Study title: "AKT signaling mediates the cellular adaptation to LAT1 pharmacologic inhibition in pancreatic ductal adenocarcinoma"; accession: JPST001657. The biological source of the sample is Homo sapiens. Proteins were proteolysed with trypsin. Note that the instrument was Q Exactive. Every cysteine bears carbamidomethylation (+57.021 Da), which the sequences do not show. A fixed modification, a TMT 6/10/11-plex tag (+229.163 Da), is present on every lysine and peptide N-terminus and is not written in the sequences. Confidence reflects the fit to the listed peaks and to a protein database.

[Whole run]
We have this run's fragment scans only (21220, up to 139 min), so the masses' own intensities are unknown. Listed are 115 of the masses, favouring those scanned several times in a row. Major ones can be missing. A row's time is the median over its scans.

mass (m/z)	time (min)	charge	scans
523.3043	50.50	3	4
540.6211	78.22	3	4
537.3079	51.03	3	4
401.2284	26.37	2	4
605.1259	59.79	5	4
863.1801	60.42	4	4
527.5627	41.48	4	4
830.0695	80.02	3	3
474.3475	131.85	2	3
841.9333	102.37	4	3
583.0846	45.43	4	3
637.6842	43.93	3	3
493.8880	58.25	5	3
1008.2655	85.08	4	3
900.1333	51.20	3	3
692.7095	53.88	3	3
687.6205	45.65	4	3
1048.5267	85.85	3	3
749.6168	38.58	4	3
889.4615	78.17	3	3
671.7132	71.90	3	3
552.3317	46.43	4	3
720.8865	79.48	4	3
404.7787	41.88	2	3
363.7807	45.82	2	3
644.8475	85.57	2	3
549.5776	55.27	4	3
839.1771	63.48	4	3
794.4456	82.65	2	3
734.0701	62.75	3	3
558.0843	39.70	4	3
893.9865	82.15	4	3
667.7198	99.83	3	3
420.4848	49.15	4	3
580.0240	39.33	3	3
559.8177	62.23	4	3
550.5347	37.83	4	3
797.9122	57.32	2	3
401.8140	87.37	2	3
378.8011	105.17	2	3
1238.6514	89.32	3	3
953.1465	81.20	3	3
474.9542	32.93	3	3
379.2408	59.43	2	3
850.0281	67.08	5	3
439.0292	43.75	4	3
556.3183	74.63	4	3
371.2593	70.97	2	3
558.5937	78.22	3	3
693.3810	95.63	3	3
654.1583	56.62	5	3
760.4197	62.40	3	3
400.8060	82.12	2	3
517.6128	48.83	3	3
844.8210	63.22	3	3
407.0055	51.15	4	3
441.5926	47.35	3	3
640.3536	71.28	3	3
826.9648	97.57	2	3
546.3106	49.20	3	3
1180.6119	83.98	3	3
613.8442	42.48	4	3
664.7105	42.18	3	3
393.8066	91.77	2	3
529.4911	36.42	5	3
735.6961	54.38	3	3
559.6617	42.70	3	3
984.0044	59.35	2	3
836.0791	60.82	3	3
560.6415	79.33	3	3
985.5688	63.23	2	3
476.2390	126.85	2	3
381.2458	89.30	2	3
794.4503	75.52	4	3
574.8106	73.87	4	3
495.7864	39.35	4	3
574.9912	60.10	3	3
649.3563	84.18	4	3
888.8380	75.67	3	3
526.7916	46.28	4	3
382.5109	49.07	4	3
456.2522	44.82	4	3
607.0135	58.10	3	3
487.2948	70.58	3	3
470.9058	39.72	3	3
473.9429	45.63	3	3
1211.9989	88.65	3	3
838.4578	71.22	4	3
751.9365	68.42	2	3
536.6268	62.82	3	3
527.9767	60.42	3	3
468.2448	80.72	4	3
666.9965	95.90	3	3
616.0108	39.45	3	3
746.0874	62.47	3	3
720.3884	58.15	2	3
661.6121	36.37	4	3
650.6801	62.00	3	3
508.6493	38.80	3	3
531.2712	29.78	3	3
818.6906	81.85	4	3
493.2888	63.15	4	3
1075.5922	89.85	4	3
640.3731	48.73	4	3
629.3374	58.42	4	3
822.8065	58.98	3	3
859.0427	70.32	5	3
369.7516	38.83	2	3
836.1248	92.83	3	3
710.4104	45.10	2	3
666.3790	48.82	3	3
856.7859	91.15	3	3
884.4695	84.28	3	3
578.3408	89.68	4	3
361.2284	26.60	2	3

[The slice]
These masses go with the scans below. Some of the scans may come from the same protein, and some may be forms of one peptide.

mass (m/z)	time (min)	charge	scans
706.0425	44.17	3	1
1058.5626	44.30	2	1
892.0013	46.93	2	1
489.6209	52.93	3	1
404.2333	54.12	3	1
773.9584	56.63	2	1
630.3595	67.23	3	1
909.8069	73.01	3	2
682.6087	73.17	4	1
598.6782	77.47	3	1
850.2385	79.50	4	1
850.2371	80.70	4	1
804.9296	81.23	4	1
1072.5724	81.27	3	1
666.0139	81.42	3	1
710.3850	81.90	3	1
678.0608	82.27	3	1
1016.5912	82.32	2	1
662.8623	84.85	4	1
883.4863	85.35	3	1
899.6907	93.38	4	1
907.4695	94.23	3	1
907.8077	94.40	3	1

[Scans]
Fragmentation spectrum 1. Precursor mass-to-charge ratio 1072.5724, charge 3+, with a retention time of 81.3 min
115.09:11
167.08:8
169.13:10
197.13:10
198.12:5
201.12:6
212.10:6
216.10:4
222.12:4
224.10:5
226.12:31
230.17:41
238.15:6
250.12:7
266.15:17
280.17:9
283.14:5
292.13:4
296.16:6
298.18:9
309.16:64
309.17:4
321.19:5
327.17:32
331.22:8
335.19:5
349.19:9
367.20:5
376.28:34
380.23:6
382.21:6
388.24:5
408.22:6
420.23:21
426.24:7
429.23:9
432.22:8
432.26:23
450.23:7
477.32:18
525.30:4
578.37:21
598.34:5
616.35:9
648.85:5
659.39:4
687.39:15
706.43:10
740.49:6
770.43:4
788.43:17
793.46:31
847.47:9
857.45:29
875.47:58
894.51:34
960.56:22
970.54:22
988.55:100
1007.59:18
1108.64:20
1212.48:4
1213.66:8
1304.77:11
Possible peptides:
1. TTPSATSLPQT[Phospho]VVMTSPVTLTSQTTK, 0.70
2. TTPSATSLPQTVVMTS[Phospho]PVTLTSQTTK, 0.25
Ions assigned for the first candidate: 376.28 = y1, 477.32 = y2, 578.37 = y3, 706.43 = y4, 793.46 = y5, 894.51 = y6, 1007.59 = y7, 1108.64 = y8, 1304.77 = y10, 331.22 = b1, 432.26 = b2, 616.35 = b4, 687.39 = b5, 788.43 = b6, 875.47 = b7, 988.55 = b8, 1213.66 = b10, 598.34 = b4-H2O, 770.43 = b6-H2O, 857.45 = b7-H2O, 970.54 = b8-H2O, 659.39 = a5, 847.47 = a7, 960.56 = a8, 169.13 = internal PV-CO, 197.13 = internal PV, 198.12 = internal PQ-CO, 201.12 = internal SL, 216.10 = internal SQ, 226.12 = internal PQ, 280.17 = internal SLP-H2O, 298.18 = internal SLP, 426.24 = internal SLPQ, 230.17 = whole tag

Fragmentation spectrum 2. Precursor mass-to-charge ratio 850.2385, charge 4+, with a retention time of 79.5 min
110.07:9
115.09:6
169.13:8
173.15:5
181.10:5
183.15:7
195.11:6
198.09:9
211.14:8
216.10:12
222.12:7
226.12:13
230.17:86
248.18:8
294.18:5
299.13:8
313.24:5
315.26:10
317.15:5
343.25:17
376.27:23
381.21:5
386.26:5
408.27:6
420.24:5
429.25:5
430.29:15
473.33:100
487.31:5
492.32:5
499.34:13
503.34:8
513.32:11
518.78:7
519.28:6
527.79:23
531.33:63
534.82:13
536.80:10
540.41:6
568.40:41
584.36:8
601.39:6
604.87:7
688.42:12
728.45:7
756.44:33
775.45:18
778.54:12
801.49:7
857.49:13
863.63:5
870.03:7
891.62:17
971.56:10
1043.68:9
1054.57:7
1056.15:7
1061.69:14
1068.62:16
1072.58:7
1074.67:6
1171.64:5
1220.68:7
Possible peptides:
1. ISTPQTNTVPIKPLIST[Phospho]PPVSSQPK, 0.70
2. ISTPQTNTVPIKPLIS[Phospho]TPPVSSQPK, 0.30
Ions assigned for the first candidate: 376.27 = y1, 473.33 = y2, 601.39 = y3, 688.42 = y4, 775.45 = y5, 1068.62 = y8, 534.82 = y8^2, 343.25 = b1, 430.29 = b2, 531.33 = b3, 756.44 = b5, 857.49 = b6, 1072.58 = b8, 1171.64 = b9, 870.03 = b12^2, 584.36 = y3-NH3, 429.25 = y6-NH3^2, 513.32 = b3-H2O, 1054.57 = b8-H2O, 315.26 = a1, 503.34 = a3, 728.45 = a5, 183.15 = internal PI-CO, 195.11 = internal PP, 198.09 = internal TN-H2O, 211.14 = internal PI, 216.10 = internal TN, 226.12 = internal PQ, 294.18 = internal PPV, 299.13 = internal TNT-H2O, 317.15 = internal TNT, 381.21 = internal PPVS, 568.40 = internal PIK, 778.54 = internal PIKPL, 891.62 = internal PIKPLI, 230.17 = whole tag

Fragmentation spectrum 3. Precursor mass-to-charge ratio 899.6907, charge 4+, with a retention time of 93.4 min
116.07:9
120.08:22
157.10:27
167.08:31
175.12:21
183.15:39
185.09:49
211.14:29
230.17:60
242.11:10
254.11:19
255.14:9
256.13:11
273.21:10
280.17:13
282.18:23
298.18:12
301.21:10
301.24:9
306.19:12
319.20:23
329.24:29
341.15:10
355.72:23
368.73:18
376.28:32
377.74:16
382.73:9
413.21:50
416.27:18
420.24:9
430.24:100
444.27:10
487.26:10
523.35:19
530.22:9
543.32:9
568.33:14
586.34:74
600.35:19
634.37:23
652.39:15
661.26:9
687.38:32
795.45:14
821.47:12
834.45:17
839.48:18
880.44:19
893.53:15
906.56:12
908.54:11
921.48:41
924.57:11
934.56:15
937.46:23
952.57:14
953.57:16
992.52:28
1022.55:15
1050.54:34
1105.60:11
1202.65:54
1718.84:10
Possible peptides:
1. VSTS[Phospho]PVGLPSIDPSGSSPSSSSAPLASFSGIPGTR, 0.65
2. VST[Phospho]SPVGLPSIDPSGSSPSSSSAPLASFSGIPGTR, 0.20
Ions assigned for the first candidate: 175.12 = y1, 430.24 = y4, 543.32 = y5, 600.35 = y6, 687.38 = y7, 834.45 = y8, 921.48 = y9, 992.52 = y10, 1105.60 = y11, 1202.65 = y12, 329.24 = b1, 416.27 = b2, 880.44 = b6, 937.46 = b7, 1050.54 = b8, 586.34 = b4-H3PO4, 839.48 = b7-H3PO4, 952.57 = b8-H3PO4, 301.24 = a1, 1022.55 = a8, 157.10 = internal VG, 167.08 = internal PS-H2O, 183.15 = internal LP-CO, 185.09 = internal PS, 211.14 = internal LP, 242.11 = internal PSG, 256.13 = internal SAP, 280.17 = internal LPS-H2O, 282.18 = internal APL, 298.18 = internal LPS, 120.08 = immonium F, 230.17 = whole tag, 953.57 = b8-H3PO4 M+1

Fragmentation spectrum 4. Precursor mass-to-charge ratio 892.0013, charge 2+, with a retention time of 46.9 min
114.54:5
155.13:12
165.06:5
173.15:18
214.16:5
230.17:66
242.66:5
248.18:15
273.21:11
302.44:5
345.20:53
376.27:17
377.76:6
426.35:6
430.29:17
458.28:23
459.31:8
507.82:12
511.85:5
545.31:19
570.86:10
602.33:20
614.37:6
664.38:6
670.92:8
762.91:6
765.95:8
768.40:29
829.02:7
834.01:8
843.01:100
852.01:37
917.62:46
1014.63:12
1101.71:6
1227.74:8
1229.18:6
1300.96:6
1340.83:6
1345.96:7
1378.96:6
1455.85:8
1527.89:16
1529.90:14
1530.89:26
Possible peptides:
1. DISGPS[Phospho]PSKK, 0.99
Ions assigned: 376.27 = y1, 917.62 = y4, 345.20 = b1, 458.28 = b2, 545.31 = b3, 602.33 = b4, 570.86 = y7-H3PO4^2, 1227.74 = y8-H3PO4, 614.37 = y8-H3PO4^2, 1340.83 = y9-H3PO4, 670.92 = y9-H3PO4^2, 768.40 = b6-H3PO4, 430.29 = a2, 843.01 = precursor-H3PO4^2, 230.17 = whole tag

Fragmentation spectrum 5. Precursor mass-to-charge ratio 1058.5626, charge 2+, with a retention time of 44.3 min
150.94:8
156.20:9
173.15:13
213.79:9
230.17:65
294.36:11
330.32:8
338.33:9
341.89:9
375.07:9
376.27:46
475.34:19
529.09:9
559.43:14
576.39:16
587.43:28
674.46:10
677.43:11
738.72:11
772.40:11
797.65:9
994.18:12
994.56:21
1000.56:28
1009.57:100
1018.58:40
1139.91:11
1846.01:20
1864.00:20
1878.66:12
Possible peptides:
1. KSSSYS[Phospho]SSSTTVK, 0.15
2. KSSS[Phospho]YSSSSTTVK, 0.15
3. KSS[Phospho]SYSSSSTTVK, 0.15
4. KSSSYSSSS[Phospho]TTVK, 0.15
Ions assigned for the first candidate: 376.27 = y1, 475.34 = y2, 576.39 = y3, 677.43 = y4, 587.43 = b1, 674.46 = b2, 994.56 = b5-NH3, 772.40 = b11-H3PO4^2, 559.43 = a1, 1009.57 = precursor-H3PO4^2, 230.17 = whole tag

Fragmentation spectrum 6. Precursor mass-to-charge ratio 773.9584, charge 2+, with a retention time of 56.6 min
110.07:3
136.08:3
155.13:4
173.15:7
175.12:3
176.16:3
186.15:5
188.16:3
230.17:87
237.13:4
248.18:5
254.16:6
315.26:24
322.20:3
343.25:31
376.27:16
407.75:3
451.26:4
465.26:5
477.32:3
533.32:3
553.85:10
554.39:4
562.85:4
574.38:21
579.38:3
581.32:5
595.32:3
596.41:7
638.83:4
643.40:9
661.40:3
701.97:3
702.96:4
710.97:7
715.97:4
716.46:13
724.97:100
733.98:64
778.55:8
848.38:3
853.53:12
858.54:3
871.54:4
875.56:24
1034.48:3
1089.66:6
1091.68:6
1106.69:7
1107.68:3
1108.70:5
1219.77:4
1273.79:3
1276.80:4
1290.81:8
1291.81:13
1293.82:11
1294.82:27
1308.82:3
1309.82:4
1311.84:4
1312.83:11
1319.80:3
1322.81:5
Possible peptides:
1. IPRPLS[Phospho]PTK, 0.65
2. LPRPLS[Phospho]PTK, 0.30
Ions assigned for the first candidate: 376.27 = y1, 477.32 = y2, 574.38 = y3, 343.25 = b1, 596.41 = b3, 643.40 = y4-H3PO4, 322.20 = y4-H3PO4^2, 853.53 = y6-H3PO4, 1106.69 = y8-H3PO4, 553.85 = y8-H3PO4^2, 579.38 = b3-NH3, 875.56 = b6-H3PO4, 315.26 = a1, 724.97 = precursor-H3PO4^2, 230.17 = whole tag

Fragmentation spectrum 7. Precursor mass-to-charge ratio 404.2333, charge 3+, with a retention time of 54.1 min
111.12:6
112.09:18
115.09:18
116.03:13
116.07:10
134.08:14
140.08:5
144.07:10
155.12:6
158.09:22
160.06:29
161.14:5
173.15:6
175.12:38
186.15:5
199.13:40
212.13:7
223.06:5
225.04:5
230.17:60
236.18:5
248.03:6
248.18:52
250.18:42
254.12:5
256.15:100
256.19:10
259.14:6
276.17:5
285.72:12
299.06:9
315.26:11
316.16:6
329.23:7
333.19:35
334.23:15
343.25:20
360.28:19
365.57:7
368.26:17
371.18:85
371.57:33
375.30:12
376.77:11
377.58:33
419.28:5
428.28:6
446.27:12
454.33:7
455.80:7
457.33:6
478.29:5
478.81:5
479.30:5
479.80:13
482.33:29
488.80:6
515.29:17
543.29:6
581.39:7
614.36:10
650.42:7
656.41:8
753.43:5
Possible peptides:
1. LRVS[Phospho]LGTR, 0.99
Ions assigned: 175.12 = y1, 276.17 = y2, 333.19 = y3, 446.27 = y4, 343.25 = b1, 250.18 = b2^2, 158.09 = y1-NH3, 259.14 = y2-NH3, 316.16 = y3-NH3, 515.29 = y5-H3PO4, 614.36 = y6-H3PO4, 482.33 = b2-NH3, 581.39 = b3-NH3, 334.23 = b4-H3PO4^2, 419.28 = b6-H3PO4^2, 315.26 = a1, 371.57 = precursor-H3PO4^3, 112.09 = immonium R-NH3, 230.17 = whole tag

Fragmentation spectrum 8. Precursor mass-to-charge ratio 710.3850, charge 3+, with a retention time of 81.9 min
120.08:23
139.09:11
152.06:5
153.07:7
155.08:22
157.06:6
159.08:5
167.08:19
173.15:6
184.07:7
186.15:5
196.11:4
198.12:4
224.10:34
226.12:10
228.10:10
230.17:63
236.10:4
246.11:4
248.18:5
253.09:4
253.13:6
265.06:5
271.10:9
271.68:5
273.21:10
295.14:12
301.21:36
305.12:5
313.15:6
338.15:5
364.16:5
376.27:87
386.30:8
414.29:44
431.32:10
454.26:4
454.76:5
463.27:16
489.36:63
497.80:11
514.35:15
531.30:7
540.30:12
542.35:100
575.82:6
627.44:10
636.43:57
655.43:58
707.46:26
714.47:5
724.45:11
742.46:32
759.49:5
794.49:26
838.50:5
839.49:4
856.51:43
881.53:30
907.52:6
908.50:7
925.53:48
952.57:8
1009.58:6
Possible peptides:
1. ALQLSNS[Phospho]PGASSAFLK, 0.99
Ions assigned: 376.27 = y1, 489.36 = y2, 636.43 = y3, 707.46 = y4, 794.49 = y5, 881.53 = y6, 952.57 = y7, 1009.58 = y8, 301.21 = b1, 414.29 = b2, 542.35 = b3, 655.43 = b4, 742.46 = b5, 856.51 = b6, 724.45 = b5-H2O, 838.50 = b6-H2O, 839.49 = b6-NH3, 925.53 = b7-H3PO4, 273.21 = a1, 386.30 = a2, 514.35 = a3, 627.44 = a4, 714.47 = a5, 155.08 = internal PG, 159.08 = internal AS, 226.12 = internal PGA, 228.10 = internal ASS-H2O, 246.11 = internal ASS, 265.06 = internal S[Phospho]P, 313.15 = internal PGAS, 120.08 = immonium F, 230.17 = whole tag

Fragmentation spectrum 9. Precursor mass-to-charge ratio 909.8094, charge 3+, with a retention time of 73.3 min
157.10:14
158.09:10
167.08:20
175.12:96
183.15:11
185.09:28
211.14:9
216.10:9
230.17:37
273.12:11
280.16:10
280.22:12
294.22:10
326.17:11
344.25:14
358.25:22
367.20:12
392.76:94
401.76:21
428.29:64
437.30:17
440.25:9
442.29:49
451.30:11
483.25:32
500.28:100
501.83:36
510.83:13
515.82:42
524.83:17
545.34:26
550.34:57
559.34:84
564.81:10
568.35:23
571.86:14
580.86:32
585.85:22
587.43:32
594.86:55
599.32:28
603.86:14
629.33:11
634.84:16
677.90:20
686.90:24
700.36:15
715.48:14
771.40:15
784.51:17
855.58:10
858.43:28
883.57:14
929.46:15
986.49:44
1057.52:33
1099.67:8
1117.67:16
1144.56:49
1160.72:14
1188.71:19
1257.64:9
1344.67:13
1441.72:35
Possible peptides:
1. KQS[Phospho]VFSAPSLSAGASAAEPLDR, 0.95
Ions assigned: 175.12 = y1, 500.28 = y4, 629.33 = y5, 700.36 = y6, 771.40 = y7, 858.43 = y8, 929.46 = y9, 986.49 = y10, 1057.52 = y11, 1144.56 = y12, 1257.64 = y13, 1344.67 = y14, 1441.72 = y15, 587.43 = b1, 294.22 = b1^2, 715.48 = b2, 358.25 = b2^2, 564.81 = b5^2, 158.09 = y1-NH3, 273.12 = y2-NH3, 483.25 = y4-NH3, 784.51 = b3-H3PO4, 392.76 = b3-H3PO4^2, 883.57 = b4-H3PO4, 442.29 = b4-H3PO4^2, 515.82 = b5-H3PO4^2, 1117.67 = b6-H3PO4, 559.34 = b6-H3PO4^2, 599.32 = b6-H2O^2, 1188.71 = b7-H3PO4, 594.86 = b7-H3PO4^2, 634.84 = b7-H2O^2, 686.90 = b9-H3PO4^2, 157.10 = internal PS-CO, 167.08 = internal PS-H2O, 183.15 = internal PL-CO, 185.09 = internal PS, 211.14 = internal PL, 216.10 = internal SAG, 326.17 = internal PLD, 230.17 = whole tag

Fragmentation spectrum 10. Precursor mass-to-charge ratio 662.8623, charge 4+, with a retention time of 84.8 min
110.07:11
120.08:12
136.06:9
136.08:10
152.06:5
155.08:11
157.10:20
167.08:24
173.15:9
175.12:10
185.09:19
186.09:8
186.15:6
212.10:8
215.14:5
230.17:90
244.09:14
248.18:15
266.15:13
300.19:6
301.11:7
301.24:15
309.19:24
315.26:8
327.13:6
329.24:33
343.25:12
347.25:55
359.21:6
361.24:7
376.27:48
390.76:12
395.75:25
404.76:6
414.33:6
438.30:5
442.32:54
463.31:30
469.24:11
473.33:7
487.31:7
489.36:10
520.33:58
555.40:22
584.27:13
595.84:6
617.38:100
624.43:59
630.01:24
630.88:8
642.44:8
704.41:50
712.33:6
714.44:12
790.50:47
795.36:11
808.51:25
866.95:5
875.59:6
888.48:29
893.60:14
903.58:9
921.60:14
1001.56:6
Possible peptides:
1. VLLS[Phospho]PSIPSVGQDQTLSPGSK, 0.98
Ions assigned: 376.27 = y1, 463.31 = y2, 520.33 = y3, 617.38 = y4, 309.19 = y4^2, 704.41 = y5, 329.24 = b1, 442.32 = b2, 555.40 = b3, 300.19 = y4-H2O^2, 624.43 = b4-H3PO4, 808.51 = b6-H3PO4, 888.48 = b6-H2O, 921.60 = b7-H3PO4, 1001.56 = b7-H2O, 301.24 = a1, 414.33 = a2, 155.08 = internal PG, 157.10 = internal VG, 167.08 = internal PS-H2O, 185.09 = internal PS, 186.09 = internal GQ, 215.14 = internal TL, 244.09 = internal QD, 301.11 = internal GQD, 469.24 = internal PSVGQ, 584.27 = internal PSVGQD, 230.17 = whole tag

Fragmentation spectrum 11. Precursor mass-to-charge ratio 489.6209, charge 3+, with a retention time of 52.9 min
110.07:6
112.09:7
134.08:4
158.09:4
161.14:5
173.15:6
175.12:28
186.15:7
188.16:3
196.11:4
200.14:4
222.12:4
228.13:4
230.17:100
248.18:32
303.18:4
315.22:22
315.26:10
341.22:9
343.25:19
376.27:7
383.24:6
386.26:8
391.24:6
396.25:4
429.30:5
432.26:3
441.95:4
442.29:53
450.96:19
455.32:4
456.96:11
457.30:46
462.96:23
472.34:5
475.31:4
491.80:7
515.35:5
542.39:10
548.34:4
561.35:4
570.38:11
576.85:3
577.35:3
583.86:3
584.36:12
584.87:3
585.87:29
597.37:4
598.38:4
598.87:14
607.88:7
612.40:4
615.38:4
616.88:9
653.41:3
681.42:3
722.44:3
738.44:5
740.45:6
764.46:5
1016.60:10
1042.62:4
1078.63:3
Possible peptides:
1. LNLTS[Phospho]PKR, 0.65
2. LNLT[Phospho]SPKR, 0.30
Ions assigned for the first candidate: 175.12 = y1, 315.22 = y3^2, 343.25 = b1, 457.30 = b2, 570.38 = b3, 158.09 = y1-NH3, 515.35 = y2-NH3, 612.40 = y3-NH3, 653.41 = b4-H2O, 740.45 = b5-H3PO4, 315.26 = a1, 429.30 = a2, 542.39 = a3, 456.96 = precursor-H3PO4^3, 112.09 = immonium R-NH3, 230.17 = whole tag

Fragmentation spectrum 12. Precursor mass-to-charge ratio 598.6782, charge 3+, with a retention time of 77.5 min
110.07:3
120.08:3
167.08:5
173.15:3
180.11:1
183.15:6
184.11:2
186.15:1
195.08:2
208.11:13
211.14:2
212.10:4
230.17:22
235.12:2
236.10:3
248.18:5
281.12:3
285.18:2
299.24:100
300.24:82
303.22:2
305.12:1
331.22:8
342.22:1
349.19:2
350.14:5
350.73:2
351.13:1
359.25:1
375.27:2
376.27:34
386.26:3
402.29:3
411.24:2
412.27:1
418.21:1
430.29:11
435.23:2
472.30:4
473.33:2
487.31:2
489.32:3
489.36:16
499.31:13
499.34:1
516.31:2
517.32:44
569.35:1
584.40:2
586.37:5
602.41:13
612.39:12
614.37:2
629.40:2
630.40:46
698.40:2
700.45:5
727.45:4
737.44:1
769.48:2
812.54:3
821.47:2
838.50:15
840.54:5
Possible peptides:
1. TVSLPLSS[Phospho]PNIK, 0.85
2. TVSLPLS[Phospho]SPNIK, 0.15
Ions assigned for the first candidate: 376.27 = y1, 489.36 = y2, 700.45 = y4, 350.73 = y4^2, 331.22 = b1, 430.29 = b2, 517.32 = b3, 630.40 = b4, 727.45 = b5, 840.54 = b6, 359.25 = y1-NH3, 586.37 = y3-NH3, 342.22 = y4-NH3^2, 769.48 = y5-H3PO4, 412.27 = b2-H2O, 499.31 = b3-H2O, 612.39 = b4-H2O, 303.22 = a1, 402.29 = a2, 489.32 = a3, 602.41 = a4, 812.54 = a6, 230.17 = whole tag

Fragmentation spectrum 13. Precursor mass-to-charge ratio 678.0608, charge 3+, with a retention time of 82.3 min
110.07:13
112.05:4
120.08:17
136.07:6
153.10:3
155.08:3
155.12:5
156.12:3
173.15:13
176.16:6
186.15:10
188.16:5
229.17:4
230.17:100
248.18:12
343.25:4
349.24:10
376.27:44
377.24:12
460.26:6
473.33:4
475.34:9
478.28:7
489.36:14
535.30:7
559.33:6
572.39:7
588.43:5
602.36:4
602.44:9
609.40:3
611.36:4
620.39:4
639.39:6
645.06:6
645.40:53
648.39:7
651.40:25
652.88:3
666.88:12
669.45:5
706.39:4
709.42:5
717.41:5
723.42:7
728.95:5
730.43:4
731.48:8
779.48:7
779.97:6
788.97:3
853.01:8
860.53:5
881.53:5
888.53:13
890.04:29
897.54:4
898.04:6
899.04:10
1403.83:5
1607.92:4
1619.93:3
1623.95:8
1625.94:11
Possible peptides:
1. FTGLS[Phospho]KEELLK, 0.99
Ions assigned: 376.27 = y1, 489.36 = y2, 602.44 = y3, 731.48 = y4, 860.53 = y5, 609.40 = y6^2, 377.24 = b1, 478.28 = b2, 535.30 = b3, 648.39 = b4, 728.95 = y9-H3PO4^2, 779.48 = y10-H3PO4^2, 717.41 = b5-H3PO4, 602.36 = b7-H3PO4^2, 666.88 = b8-H3PO4^2, 723.42 = b9-H3PO4^2, 349.24 = a1, 620.39 = a4, 645.40 = precursor-H3PO4^3, 120.08 = immonium F, 230.17 = whole tag

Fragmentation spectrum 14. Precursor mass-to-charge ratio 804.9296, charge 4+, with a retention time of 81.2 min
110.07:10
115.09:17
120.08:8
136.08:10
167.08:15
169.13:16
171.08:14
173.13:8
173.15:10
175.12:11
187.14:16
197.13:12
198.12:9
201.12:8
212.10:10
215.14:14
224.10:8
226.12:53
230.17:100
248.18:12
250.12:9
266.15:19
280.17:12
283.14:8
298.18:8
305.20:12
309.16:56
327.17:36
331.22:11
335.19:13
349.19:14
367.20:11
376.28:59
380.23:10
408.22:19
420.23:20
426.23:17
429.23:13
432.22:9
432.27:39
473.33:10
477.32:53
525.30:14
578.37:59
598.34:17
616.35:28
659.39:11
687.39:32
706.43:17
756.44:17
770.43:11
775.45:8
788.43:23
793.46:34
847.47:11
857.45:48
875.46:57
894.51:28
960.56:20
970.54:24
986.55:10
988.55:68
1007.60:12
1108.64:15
Possible peptides:
1. TTPSATSLPQTVVMTS[Phospho]PVTLTSQTTK as its M+1 isotope, 0.55
2. TTPSATSLPQT[Phospho]VVMTSPVTLTSQTTK as its M+1 isotope, 0.30
3. TTPSATSLPQTVVMT[Phospho]SPVTLTSQTTK as its M+1 isotope, 0.10
Ions assigned for the first candidate: 376.28 = y1, 477.32 = y2, 578.37 = y3, 706.43 = y4, 793.46 = y5, 894.51 = y6, 1007.60 = y7, 1108.64 = y8, 331.22 = b1, 432.27 = b2, 616.35 = b4, 687.39 = b5, 788.43 = b6, 875.46 = b7, 988.55 = b8, 775.45 = y5-H2O, 598.34 = b4-H2O, 770.43 = b6-H2O, 857.45 = b7-H2O, 970.54 = b8-H2O, 659.39 = a5, 847.47 = a7, 960.56 = a8, 169.13 = internal PV-CO, 173.13 = internal SL-CO, 187.14 = internal TL-CO, 197.13 = internal PV, 198.12 = internal PQ-CO, 201.12 = internal SL, 215.14 = internal TL, 226.12 = internal PQ, 280.17 = internal SLP-H2O, 298.18 = internal SLP, 309.16 = internal PQT-H2O, 327.17 = internal PQT, 426.23 = internal SLPQ, 525.30 = internal PQTVV, 230.17 = whole tag

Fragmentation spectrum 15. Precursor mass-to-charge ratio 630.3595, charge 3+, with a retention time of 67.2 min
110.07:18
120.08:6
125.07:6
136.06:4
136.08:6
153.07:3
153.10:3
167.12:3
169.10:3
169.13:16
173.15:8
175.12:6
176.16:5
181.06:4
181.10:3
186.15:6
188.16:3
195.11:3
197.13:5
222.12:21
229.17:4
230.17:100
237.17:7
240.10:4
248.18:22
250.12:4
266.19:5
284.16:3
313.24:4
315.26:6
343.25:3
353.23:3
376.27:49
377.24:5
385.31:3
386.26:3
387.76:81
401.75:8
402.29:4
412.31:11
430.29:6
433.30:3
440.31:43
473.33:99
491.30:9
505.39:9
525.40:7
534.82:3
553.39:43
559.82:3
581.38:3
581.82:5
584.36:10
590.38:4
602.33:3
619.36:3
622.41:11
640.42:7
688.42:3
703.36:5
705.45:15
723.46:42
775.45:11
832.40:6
Possible peptides:
1. PLIST[Phospho]PPVSSQPK, 0.98
Ions assigned: 376.27 = y1, 473.33 = y2, 237.17 = y2^2, 688.42 = y4, 775.45 = y5, 440.31 = b2, 553.39 = b3, 640.42 = b4, 584.36 = y3-NH3, 622.41 = b4-H2O, 723.46 = b5-H3PO4, 412.31 = a2, 525.40 = a3, 167.12 = internal PP-CO, 169.13 = internal PV-CO, 195.11 = internal PP, 197.13 = internal PV, 284.16 = internal PVS, 230.17 = whole tag

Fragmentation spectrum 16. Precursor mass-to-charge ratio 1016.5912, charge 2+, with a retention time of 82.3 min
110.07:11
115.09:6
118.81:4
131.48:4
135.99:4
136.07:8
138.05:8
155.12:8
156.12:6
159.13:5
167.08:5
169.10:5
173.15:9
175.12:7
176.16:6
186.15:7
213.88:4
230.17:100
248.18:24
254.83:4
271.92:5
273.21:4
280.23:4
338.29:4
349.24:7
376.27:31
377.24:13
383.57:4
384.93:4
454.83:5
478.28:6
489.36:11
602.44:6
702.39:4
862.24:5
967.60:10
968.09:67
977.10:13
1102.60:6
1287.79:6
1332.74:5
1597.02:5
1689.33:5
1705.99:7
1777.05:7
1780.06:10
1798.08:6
Same neutral mass as scan 13, in a different charge state and at about the same time. The peaks in common include that scan's b1, b2, y1, y2 and y3.
Possible peptides:
1. FTGLS[Phospho]KEELLK, 0.95
Ions assigned: 376.27 = y1, 489.36 = y2, 602.44 = y3, 377.24 = b1, 478.28 = b2, 1332.74 = b8-H3PO4, 349.24 = a1, 967.60 = precursor-H3PO4^2, 230.17 = whole tag

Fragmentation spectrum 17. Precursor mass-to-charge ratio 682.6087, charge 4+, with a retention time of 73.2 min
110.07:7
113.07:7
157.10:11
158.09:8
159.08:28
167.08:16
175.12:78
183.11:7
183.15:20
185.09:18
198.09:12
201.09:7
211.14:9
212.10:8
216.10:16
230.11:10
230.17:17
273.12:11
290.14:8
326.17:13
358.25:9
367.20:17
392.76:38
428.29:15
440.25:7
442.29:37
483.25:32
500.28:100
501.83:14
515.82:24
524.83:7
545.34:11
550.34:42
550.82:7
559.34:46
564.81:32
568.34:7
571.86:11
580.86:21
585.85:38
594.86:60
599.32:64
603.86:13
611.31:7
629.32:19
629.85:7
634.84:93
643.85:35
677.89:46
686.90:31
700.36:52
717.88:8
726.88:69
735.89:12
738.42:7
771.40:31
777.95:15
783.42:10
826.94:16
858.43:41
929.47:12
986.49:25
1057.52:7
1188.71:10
Same neutral mass as scan 9, in a different charge state and at about the same time. Shared peaks include scan 9's y4, y5, y6, y7, y8, y9, y10 and y11.
Possible peptides:
1. KQS[Phospho]VFSAPSLSAGASAAEPLDR, 0.99
Ions assigned: 175.12 = y1, 290.14 = y2, 500.28 = y4, 629.32 = y5, 700.36 = y6, 771.40 = y7, 858.43 = y8, 929.47 = y9, 986.49 = y10, 1057.52 = y11, 358.25 = b2^2, 564.81 = b5^2, 643.85 = b7^2, 735.89 = b9^2, 158.09 = y1-NH3, 273.12 = y2-NH3, 483.25 = y4-NH3, 611.31 = y5-H2O, 392.76 = b3-H3PO4^2, 442.29 = b4-H3PO4^2, 515.82 = b5-H3PO4^2, 559.34 = b6-H3PO4^2, 599.32 = b6-H2O^2, 1188.71 = b7-H3PO4, 594.86 = b7-H3PO4^2, 634.84 = b7-H2O^2, 686.90 = b9-H3PO4^2, 726.88 = b9-H2O^2, 783.42 = b10-H2O^2, 826.94 = b11-H2O^2, 157.10 = internal PS-CO, 159.08 = internal SA, 167.08 = internal PS-H2O, 183.15 = internal PL-CO, 185.09 = internal PS, 198.09 = internal SAG-H2O, 201.09 = internal AE, 211.14 = internal PL, 212.10 = internal ASA-H2O, 216.10 = internal SAG, 230.11 = internal ASA, 326.17 = internal PLD, 230.17 = whole tag

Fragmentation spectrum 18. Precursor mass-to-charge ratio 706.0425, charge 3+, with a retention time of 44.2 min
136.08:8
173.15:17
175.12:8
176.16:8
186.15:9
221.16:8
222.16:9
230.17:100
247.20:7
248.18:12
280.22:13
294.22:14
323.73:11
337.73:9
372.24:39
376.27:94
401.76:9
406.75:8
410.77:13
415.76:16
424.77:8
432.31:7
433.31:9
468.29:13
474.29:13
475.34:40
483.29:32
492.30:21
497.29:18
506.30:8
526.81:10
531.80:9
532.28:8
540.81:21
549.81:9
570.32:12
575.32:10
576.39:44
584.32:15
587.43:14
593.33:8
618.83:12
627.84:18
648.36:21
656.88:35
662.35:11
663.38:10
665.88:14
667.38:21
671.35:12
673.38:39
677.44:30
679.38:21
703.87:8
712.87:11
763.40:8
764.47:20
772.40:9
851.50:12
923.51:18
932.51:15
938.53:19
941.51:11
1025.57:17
Possible peptides:
1. KSS[Phospho]SYSSSSTTVK, 0.90
2. KSSS[Phospho]YSSSSTTVK, 0.05
Ions assigned for the first candidate: 376.27 = y1, 475.34 = y2, 576.39 = y3, 677.44 = y4, 764.47 = y5, 851.50 = y6, 938.53 = y7, 1025.57 = y8, 587.43 = b1, 294.22 = b1^2, 337.73 = b2^2, 372.24 = b3-H3PO4^2, 415.76 = b4-H3PO4^2, 497.29 = b5-H3PO4^2, 540.81 = b6-H3PO4^2, 584.32 = b7-H3PO4^2, 627.84 = b8-H3PO4^2, 671.35 = b9-H3PO4^2, 772.40 = b11-H3PO4^2, 673.38 = precursor-H3PO4^3, 136.08 = immonium Y, 230.17 = whole tag

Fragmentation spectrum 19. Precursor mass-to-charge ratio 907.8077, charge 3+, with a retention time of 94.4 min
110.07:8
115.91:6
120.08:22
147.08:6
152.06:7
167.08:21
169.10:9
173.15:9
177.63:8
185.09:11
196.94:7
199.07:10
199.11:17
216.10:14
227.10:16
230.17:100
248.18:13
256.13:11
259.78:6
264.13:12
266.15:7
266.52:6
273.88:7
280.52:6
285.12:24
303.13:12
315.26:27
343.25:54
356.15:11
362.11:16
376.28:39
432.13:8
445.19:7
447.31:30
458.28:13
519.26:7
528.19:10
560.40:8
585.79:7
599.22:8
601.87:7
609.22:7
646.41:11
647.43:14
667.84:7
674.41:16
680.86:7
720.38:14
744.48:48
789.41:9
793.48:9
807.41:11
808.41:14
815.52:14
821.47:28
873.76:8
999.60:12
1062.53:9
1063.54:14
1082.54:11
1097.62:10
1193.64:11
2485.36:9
Possible peptides:
1. IPSFFPS[Phospho]PEEPPSPSAPSIAK as its M+1 isotope, 0.65
2. IPSFFPSPEEPPS[Phospho]PSAPSIAK as its M+1 isotope, 0.30
Ions assigned for the first candidate: 376.28 = y1, 447.31 = y2, 560.40 = y3, 647.43 = y4, 744.48 = y5, 815.52 = y6, 999.60 = y8, 343.25 = b1, 674.41 = b4, 821.47 = b5, 315.26 = a1, 646.41 = a4, 793.48 = a5, 256.13 = internal PSA, 356.15 = internal PEE, 362.11 = internal PS[Phospho]P, 120.08 = immonium F, 230.17 = whole tag

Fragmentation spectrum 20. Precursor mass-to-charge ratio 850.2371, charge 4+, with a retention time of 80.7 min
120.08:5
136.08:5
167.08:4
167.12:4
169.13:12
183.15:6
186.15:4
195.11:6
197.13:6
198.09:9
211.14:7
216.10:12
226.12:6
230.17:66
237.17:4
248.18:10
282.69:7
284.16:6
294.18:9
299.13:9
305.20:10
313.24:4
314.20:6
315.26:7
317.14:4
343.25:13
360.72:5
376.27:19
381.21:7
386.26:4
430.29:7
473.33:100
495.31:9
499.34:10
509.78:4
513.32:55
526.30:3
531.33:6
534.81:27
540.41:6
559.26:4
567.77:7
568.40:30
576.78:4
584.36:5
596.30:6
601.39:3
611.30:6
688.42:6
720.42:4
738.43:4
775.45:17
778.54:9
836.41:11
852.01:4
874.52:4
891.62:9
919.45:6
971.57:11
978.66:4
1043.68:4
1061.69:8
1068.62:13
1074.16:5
Against scan 15, this peptide measures about 1508.86 Da heavier. Recurring here: scan 15's y1, y2, y2^2, y4 and y5.
Possible peptides:
1. IST[Phospho]PQTNTVPIKPLISTPPVSSQPK, 0.98
Ions assigned: 376.27 = y1, 473.33 = y2, 237.17 = y2^2, 601.39 = y3, 688.42 = y4, 775.45 = y5, 874.52 = y6, 971.57 = y7, 1068.62 = y8, 534.81 = y8^2, 1074.16 = y16^2, 343.25 = b1, 430.29 = b2, 611.30 = b3, 836.41 = b5, 584.36 = y3-NH3, 526.30 = y8-NH3^2, 513.32 = b3-H3PO4, 738.43 = b5-H3PO4, 919.45 = b6-H2O, 315.26 = a1, 167.12 = internal PP-CO, 169.13 = internal VP-CO, 183.15 = internal PI-CO, 195.11 = internal PP, 197.13 = internal VP, 198.09 = internal TN-H2O, 211.14 = internal PI, 216.10 = internal TN, 226.12 = internal PQ, 284.16 = internal PVS, 294.18 = internal PPV, 299.13 = internal TNT-H2O, 314.20 = internal LIS, 317.14 = internal TNT, 381.21 = internal PPVS, 568.40 = internal PIK, 596.30 = internal PPVSSQ, 778.54 = internal PIKPL, 891.62 = internal PIKPLI, 230.17 = whole tag

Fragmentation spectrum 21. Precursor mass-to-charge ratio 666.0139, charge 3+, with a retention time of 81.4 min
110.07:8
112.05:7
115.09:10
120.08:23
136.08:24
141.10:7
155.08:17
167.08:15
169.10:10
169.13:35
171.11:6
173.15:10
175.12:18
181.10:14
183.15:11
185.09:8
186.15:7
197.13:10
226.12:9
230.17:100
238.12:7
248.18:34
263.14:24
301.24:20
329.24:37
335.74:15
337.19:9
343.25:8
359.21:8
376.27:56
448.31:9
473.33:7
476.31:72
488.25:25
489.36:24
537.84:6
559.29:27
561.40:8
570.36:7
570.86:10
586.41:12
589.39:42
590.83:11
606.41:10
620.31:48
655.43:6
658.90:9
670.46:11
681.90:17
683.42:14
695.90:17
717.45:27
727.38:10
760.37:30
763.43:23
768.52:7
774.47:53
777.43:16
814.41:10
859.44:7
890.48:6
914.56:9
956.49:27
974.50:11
Possible peptides:
1. VFLQGPAPVGT[Phospho]PSFNR, 0.99
Ions assigned: 175.12 = y1, 620.31 = y5, 329.24 = b1, 476.31 = b2, 589.39 = b3, 717.45 = b4, 774.47 = b5, 760.37 = y7-H3PO4, 859.44 = y8-H3PO4, 956.49 = y9-H3PO4, 301.24 = a1, 448.31 = a2, 561.40 = a3, 226.12 = internal GPA, 120.08 = immonium F, 230.17 = whole tag

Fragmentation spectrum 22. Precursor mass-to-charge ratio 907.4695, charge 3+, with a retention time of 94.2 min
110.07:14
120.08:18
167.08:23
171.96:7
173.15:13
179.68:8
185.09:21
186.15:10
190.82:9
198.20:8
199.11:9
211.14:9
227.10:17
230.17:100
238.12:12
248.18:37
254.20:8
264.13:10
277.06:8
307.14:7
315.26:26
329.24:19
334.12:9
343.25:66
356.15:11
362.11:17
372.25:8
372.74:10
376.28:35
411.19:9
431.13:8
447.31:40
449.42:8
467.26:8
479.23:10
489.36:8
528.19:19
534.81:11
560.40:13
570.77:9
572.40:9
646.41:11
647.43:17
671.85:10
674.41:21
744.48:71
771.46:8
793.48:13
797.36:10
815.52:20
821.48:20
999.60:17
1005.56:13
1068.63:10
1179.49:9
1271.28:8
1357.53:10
Possible peptides:
1. IPSFFPSPEEPPS[Phospho]PSAPSIAK, 0.95
Ions assigned: 376.28 = y1, 447.31 = y2, 560.40 = y3, 647.43 = y4, 744.48 = y5, 372.74 = y5^2, 815.52 = y6, 999.60 = y8, 343.25 = b1, 674.41 = b4, 821.48 = b5, 1005.56 = b7, 1068.63 = y9-H3PO4, 534.81 = y9-H3PO4^2, 671.85 = y11-H2O^2, 315.26 = a1, 646.41 = a4, 793.48 = a5, 167.08 = internal PS-H2O, 185.09 = internal PS, 199.11 = internal PE-CO, 227.10 = internal PE, 356.15 = internal PEE, 362.11 = internal PPS[Phospho], 411.19 = internal PSPE, 479.23 = internal PSFF, 120.08 = immonium F, 230.17 = whole tag

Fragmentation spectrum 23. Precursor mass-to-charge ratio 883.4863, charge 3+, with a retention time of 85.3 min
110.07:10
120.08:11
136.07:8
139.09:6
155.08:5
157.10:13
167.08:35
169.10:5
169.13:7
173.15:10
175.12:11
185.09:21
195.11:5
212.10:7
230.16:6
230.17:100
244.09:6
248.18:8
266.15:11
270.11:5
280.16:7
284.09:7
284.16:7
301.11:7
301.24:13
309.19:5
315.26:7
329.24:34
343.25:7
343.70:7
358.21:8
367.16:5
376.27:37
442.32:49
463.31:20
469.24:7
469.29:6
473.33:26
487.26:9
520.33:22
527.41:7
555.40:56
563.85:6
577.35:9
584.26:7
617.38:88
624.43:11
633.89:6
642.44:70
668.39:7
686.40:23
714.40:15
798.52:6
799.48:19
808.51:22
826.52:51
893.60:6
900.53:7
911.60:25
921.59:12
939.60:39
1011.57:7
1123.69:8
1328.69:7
Same neutral mass as scan 10, in a different charge state. A modification may sit on another residue here, which would move the fragments between the two sites. Recurring here: scan 10's b1, b2, b3, y1, y2, y3, y4 and y4^2.
Possible peptides:
1. VLLSPSIPSVGQDQTLS[Phospho]PGSK, 0.99
Ions assigned: 376.27 = y1, 463.31 = y2, 520.33 = y3, 617.38 = y4, 309.19 = y4^2, 329.24 = b1, 442.32 = b2, 555.40 = b3, 642.44 = b4, 826.52 = b6, 939.60 = b7, 1123.69 = b9, 686.40 = y5-H3PO4, 343.70 = y5-H3PO4^2, 799.48 = y6-H3PO4, 900.53 = y7-H3PO4, 1328.69 = y11-H3PO4, 624.43 = b4-H2O, 808.51 = b6-H2O, 921.59 = b7-H2O, 301.24 = a1, 527.41 = a3, 798.52 = a6, 911.60 = a7, 155.08 = internal PG, 157.10 = internal VG, 167.08 = internal SP-H2O, 185.09 = internal SP, 244.09 = internal QD, 266.15 = internal PSV-H2O, 284.16 = internal PSV, 301.11 = internal GQD, 469.24 = internal PSVGQ, 584.26 = internal PSVGQD, 230.17 = whole tag

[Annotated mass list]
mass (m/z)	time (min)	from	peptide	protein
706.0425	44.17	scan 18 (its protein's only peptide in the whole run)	KSS[Phospho]SYSSSSTTVK (site uncertain)	F2RL1 (rests on one peptide)
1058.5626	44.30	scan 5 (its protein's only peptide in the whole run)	KSSSYS[Phospho]SSSTTVK (only a guess)	F2RL1, if the peptide is right (rests on one peptide)
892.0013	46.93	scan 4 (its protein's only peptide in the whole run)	DISGPS[Phospho]PSKK	APIP (rests on one peptide)
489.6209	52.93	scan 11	LNLTS[Phospho]PKR (site uncertain)	ANKHD1
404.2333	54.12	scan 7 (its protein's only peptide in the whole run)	LRVS[Phospho]LGTR	TUBGCP3 (rests on one peptide)
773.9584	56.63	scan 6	IPRPLS[Phospho]PTK (I or L uncertain)	TP53BP2 (or a close relative)
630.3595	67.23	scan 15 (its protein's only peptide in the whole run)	PLIST[Phospho]PPVSSQPK	WAC (rests on one peptide)
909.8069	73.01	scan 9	KQS[Phospho]VFSAPSLSAGASAAEPLDR	ITPR3
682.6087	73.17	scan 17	KQS[Phospho]VFSAPSLSAGASAAEPLDR	ITPR3
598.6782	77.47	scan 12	TVSLPLSS[Phospho]PNIK (site uncertain)	ANKHD1
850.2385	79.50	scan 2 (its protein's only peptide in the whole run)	ISTPQTNTVPIKPLIST[Phospho]PPVSSQPK (site uncertain)	WAC (rests on one peptide)
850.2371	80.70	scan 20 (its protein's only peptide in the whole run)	IST[Phospho]PQTNTVPIKPLISTPPVSSQPK	WAC (rests on one peptide)
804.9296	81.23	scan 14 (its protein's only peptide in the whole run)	TTPSATSLPQTVVMTS[Phospho]PVTLTSQTTK as its M+1 isotope (site uncertain)	ATF1 (rests on one peptide)
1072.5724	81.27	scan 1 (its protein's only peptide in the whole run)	TTPSATSLPQT[Phospho]VVMTSPVTLTSQTTK (site uncertain)	ATF1 (rests on one peptide)
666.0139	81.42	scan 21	VFLQGPAPVGT[Phospho]PSFNR	ANKHD1
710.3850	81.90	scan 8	ALQLSNS[Phospho]PGASSAFLK	AKAP13
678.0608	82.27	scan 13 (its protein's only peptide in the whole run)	FTGLS[Phospho]KEELLK	SLC3A2 (rests on one peptide)
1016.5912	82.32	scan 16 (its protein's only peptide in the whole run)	FTGLS[Phospho]KEELLK	SLC3A2 (rests on one peptide)
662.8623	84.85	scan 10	VLLS[Phospho]PSIPSVGQDQTLSPGSK	TP53BP2
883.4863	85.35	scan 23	VLLSPSIPSVGQDQTLS[Phospho]PGSK	TP53BP2
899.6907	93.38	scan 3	VSTS[Phospho]PVGLPSIDPSGSSPSSSSAPLASFSGIPGTR (site uncertain)	ANKHD1
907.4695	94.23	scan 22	IPSFFPSPEEPPS[Phospho]PSAPSIAK	AKAP13
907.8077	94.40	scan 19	IPSFFPS[Phospho]PEEPPSPSAPSIAK as its M+1 isotope (site uncertain)	AKAP13

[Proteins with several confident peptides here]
- Scans 2, 15 and 20: 2 peptides of WW domain-containing adapter protein with coiled-coil (WAC, Q9BTA9). These scans cover residues 455-479 of its 647 residues.
- Scans 3, 11, 12 and 21: 4 peptides of Ankyrin repeat and KH domain-containing protein 1 (ANKHD1, Q8IWZ3). These scans cover residues 1663-1682 and 2278-2328 of its 2542 residues.
- Scans 6, 10 and 23: 2 peptides of Apoptosis-stimulating of p53 protein 2 (TP53BP2, Q13625). These scans cover residues 553-573 and 693-701 of its 1128 residues. 1 of the peptides could also come from a close relative.
- Scans 8, 19 and 22: 2 peptides of A-kinase anchor protein 13 (AKAP13, Q12802). These scans cover residues 977-992 and 2697-2717 of its 2813 residues.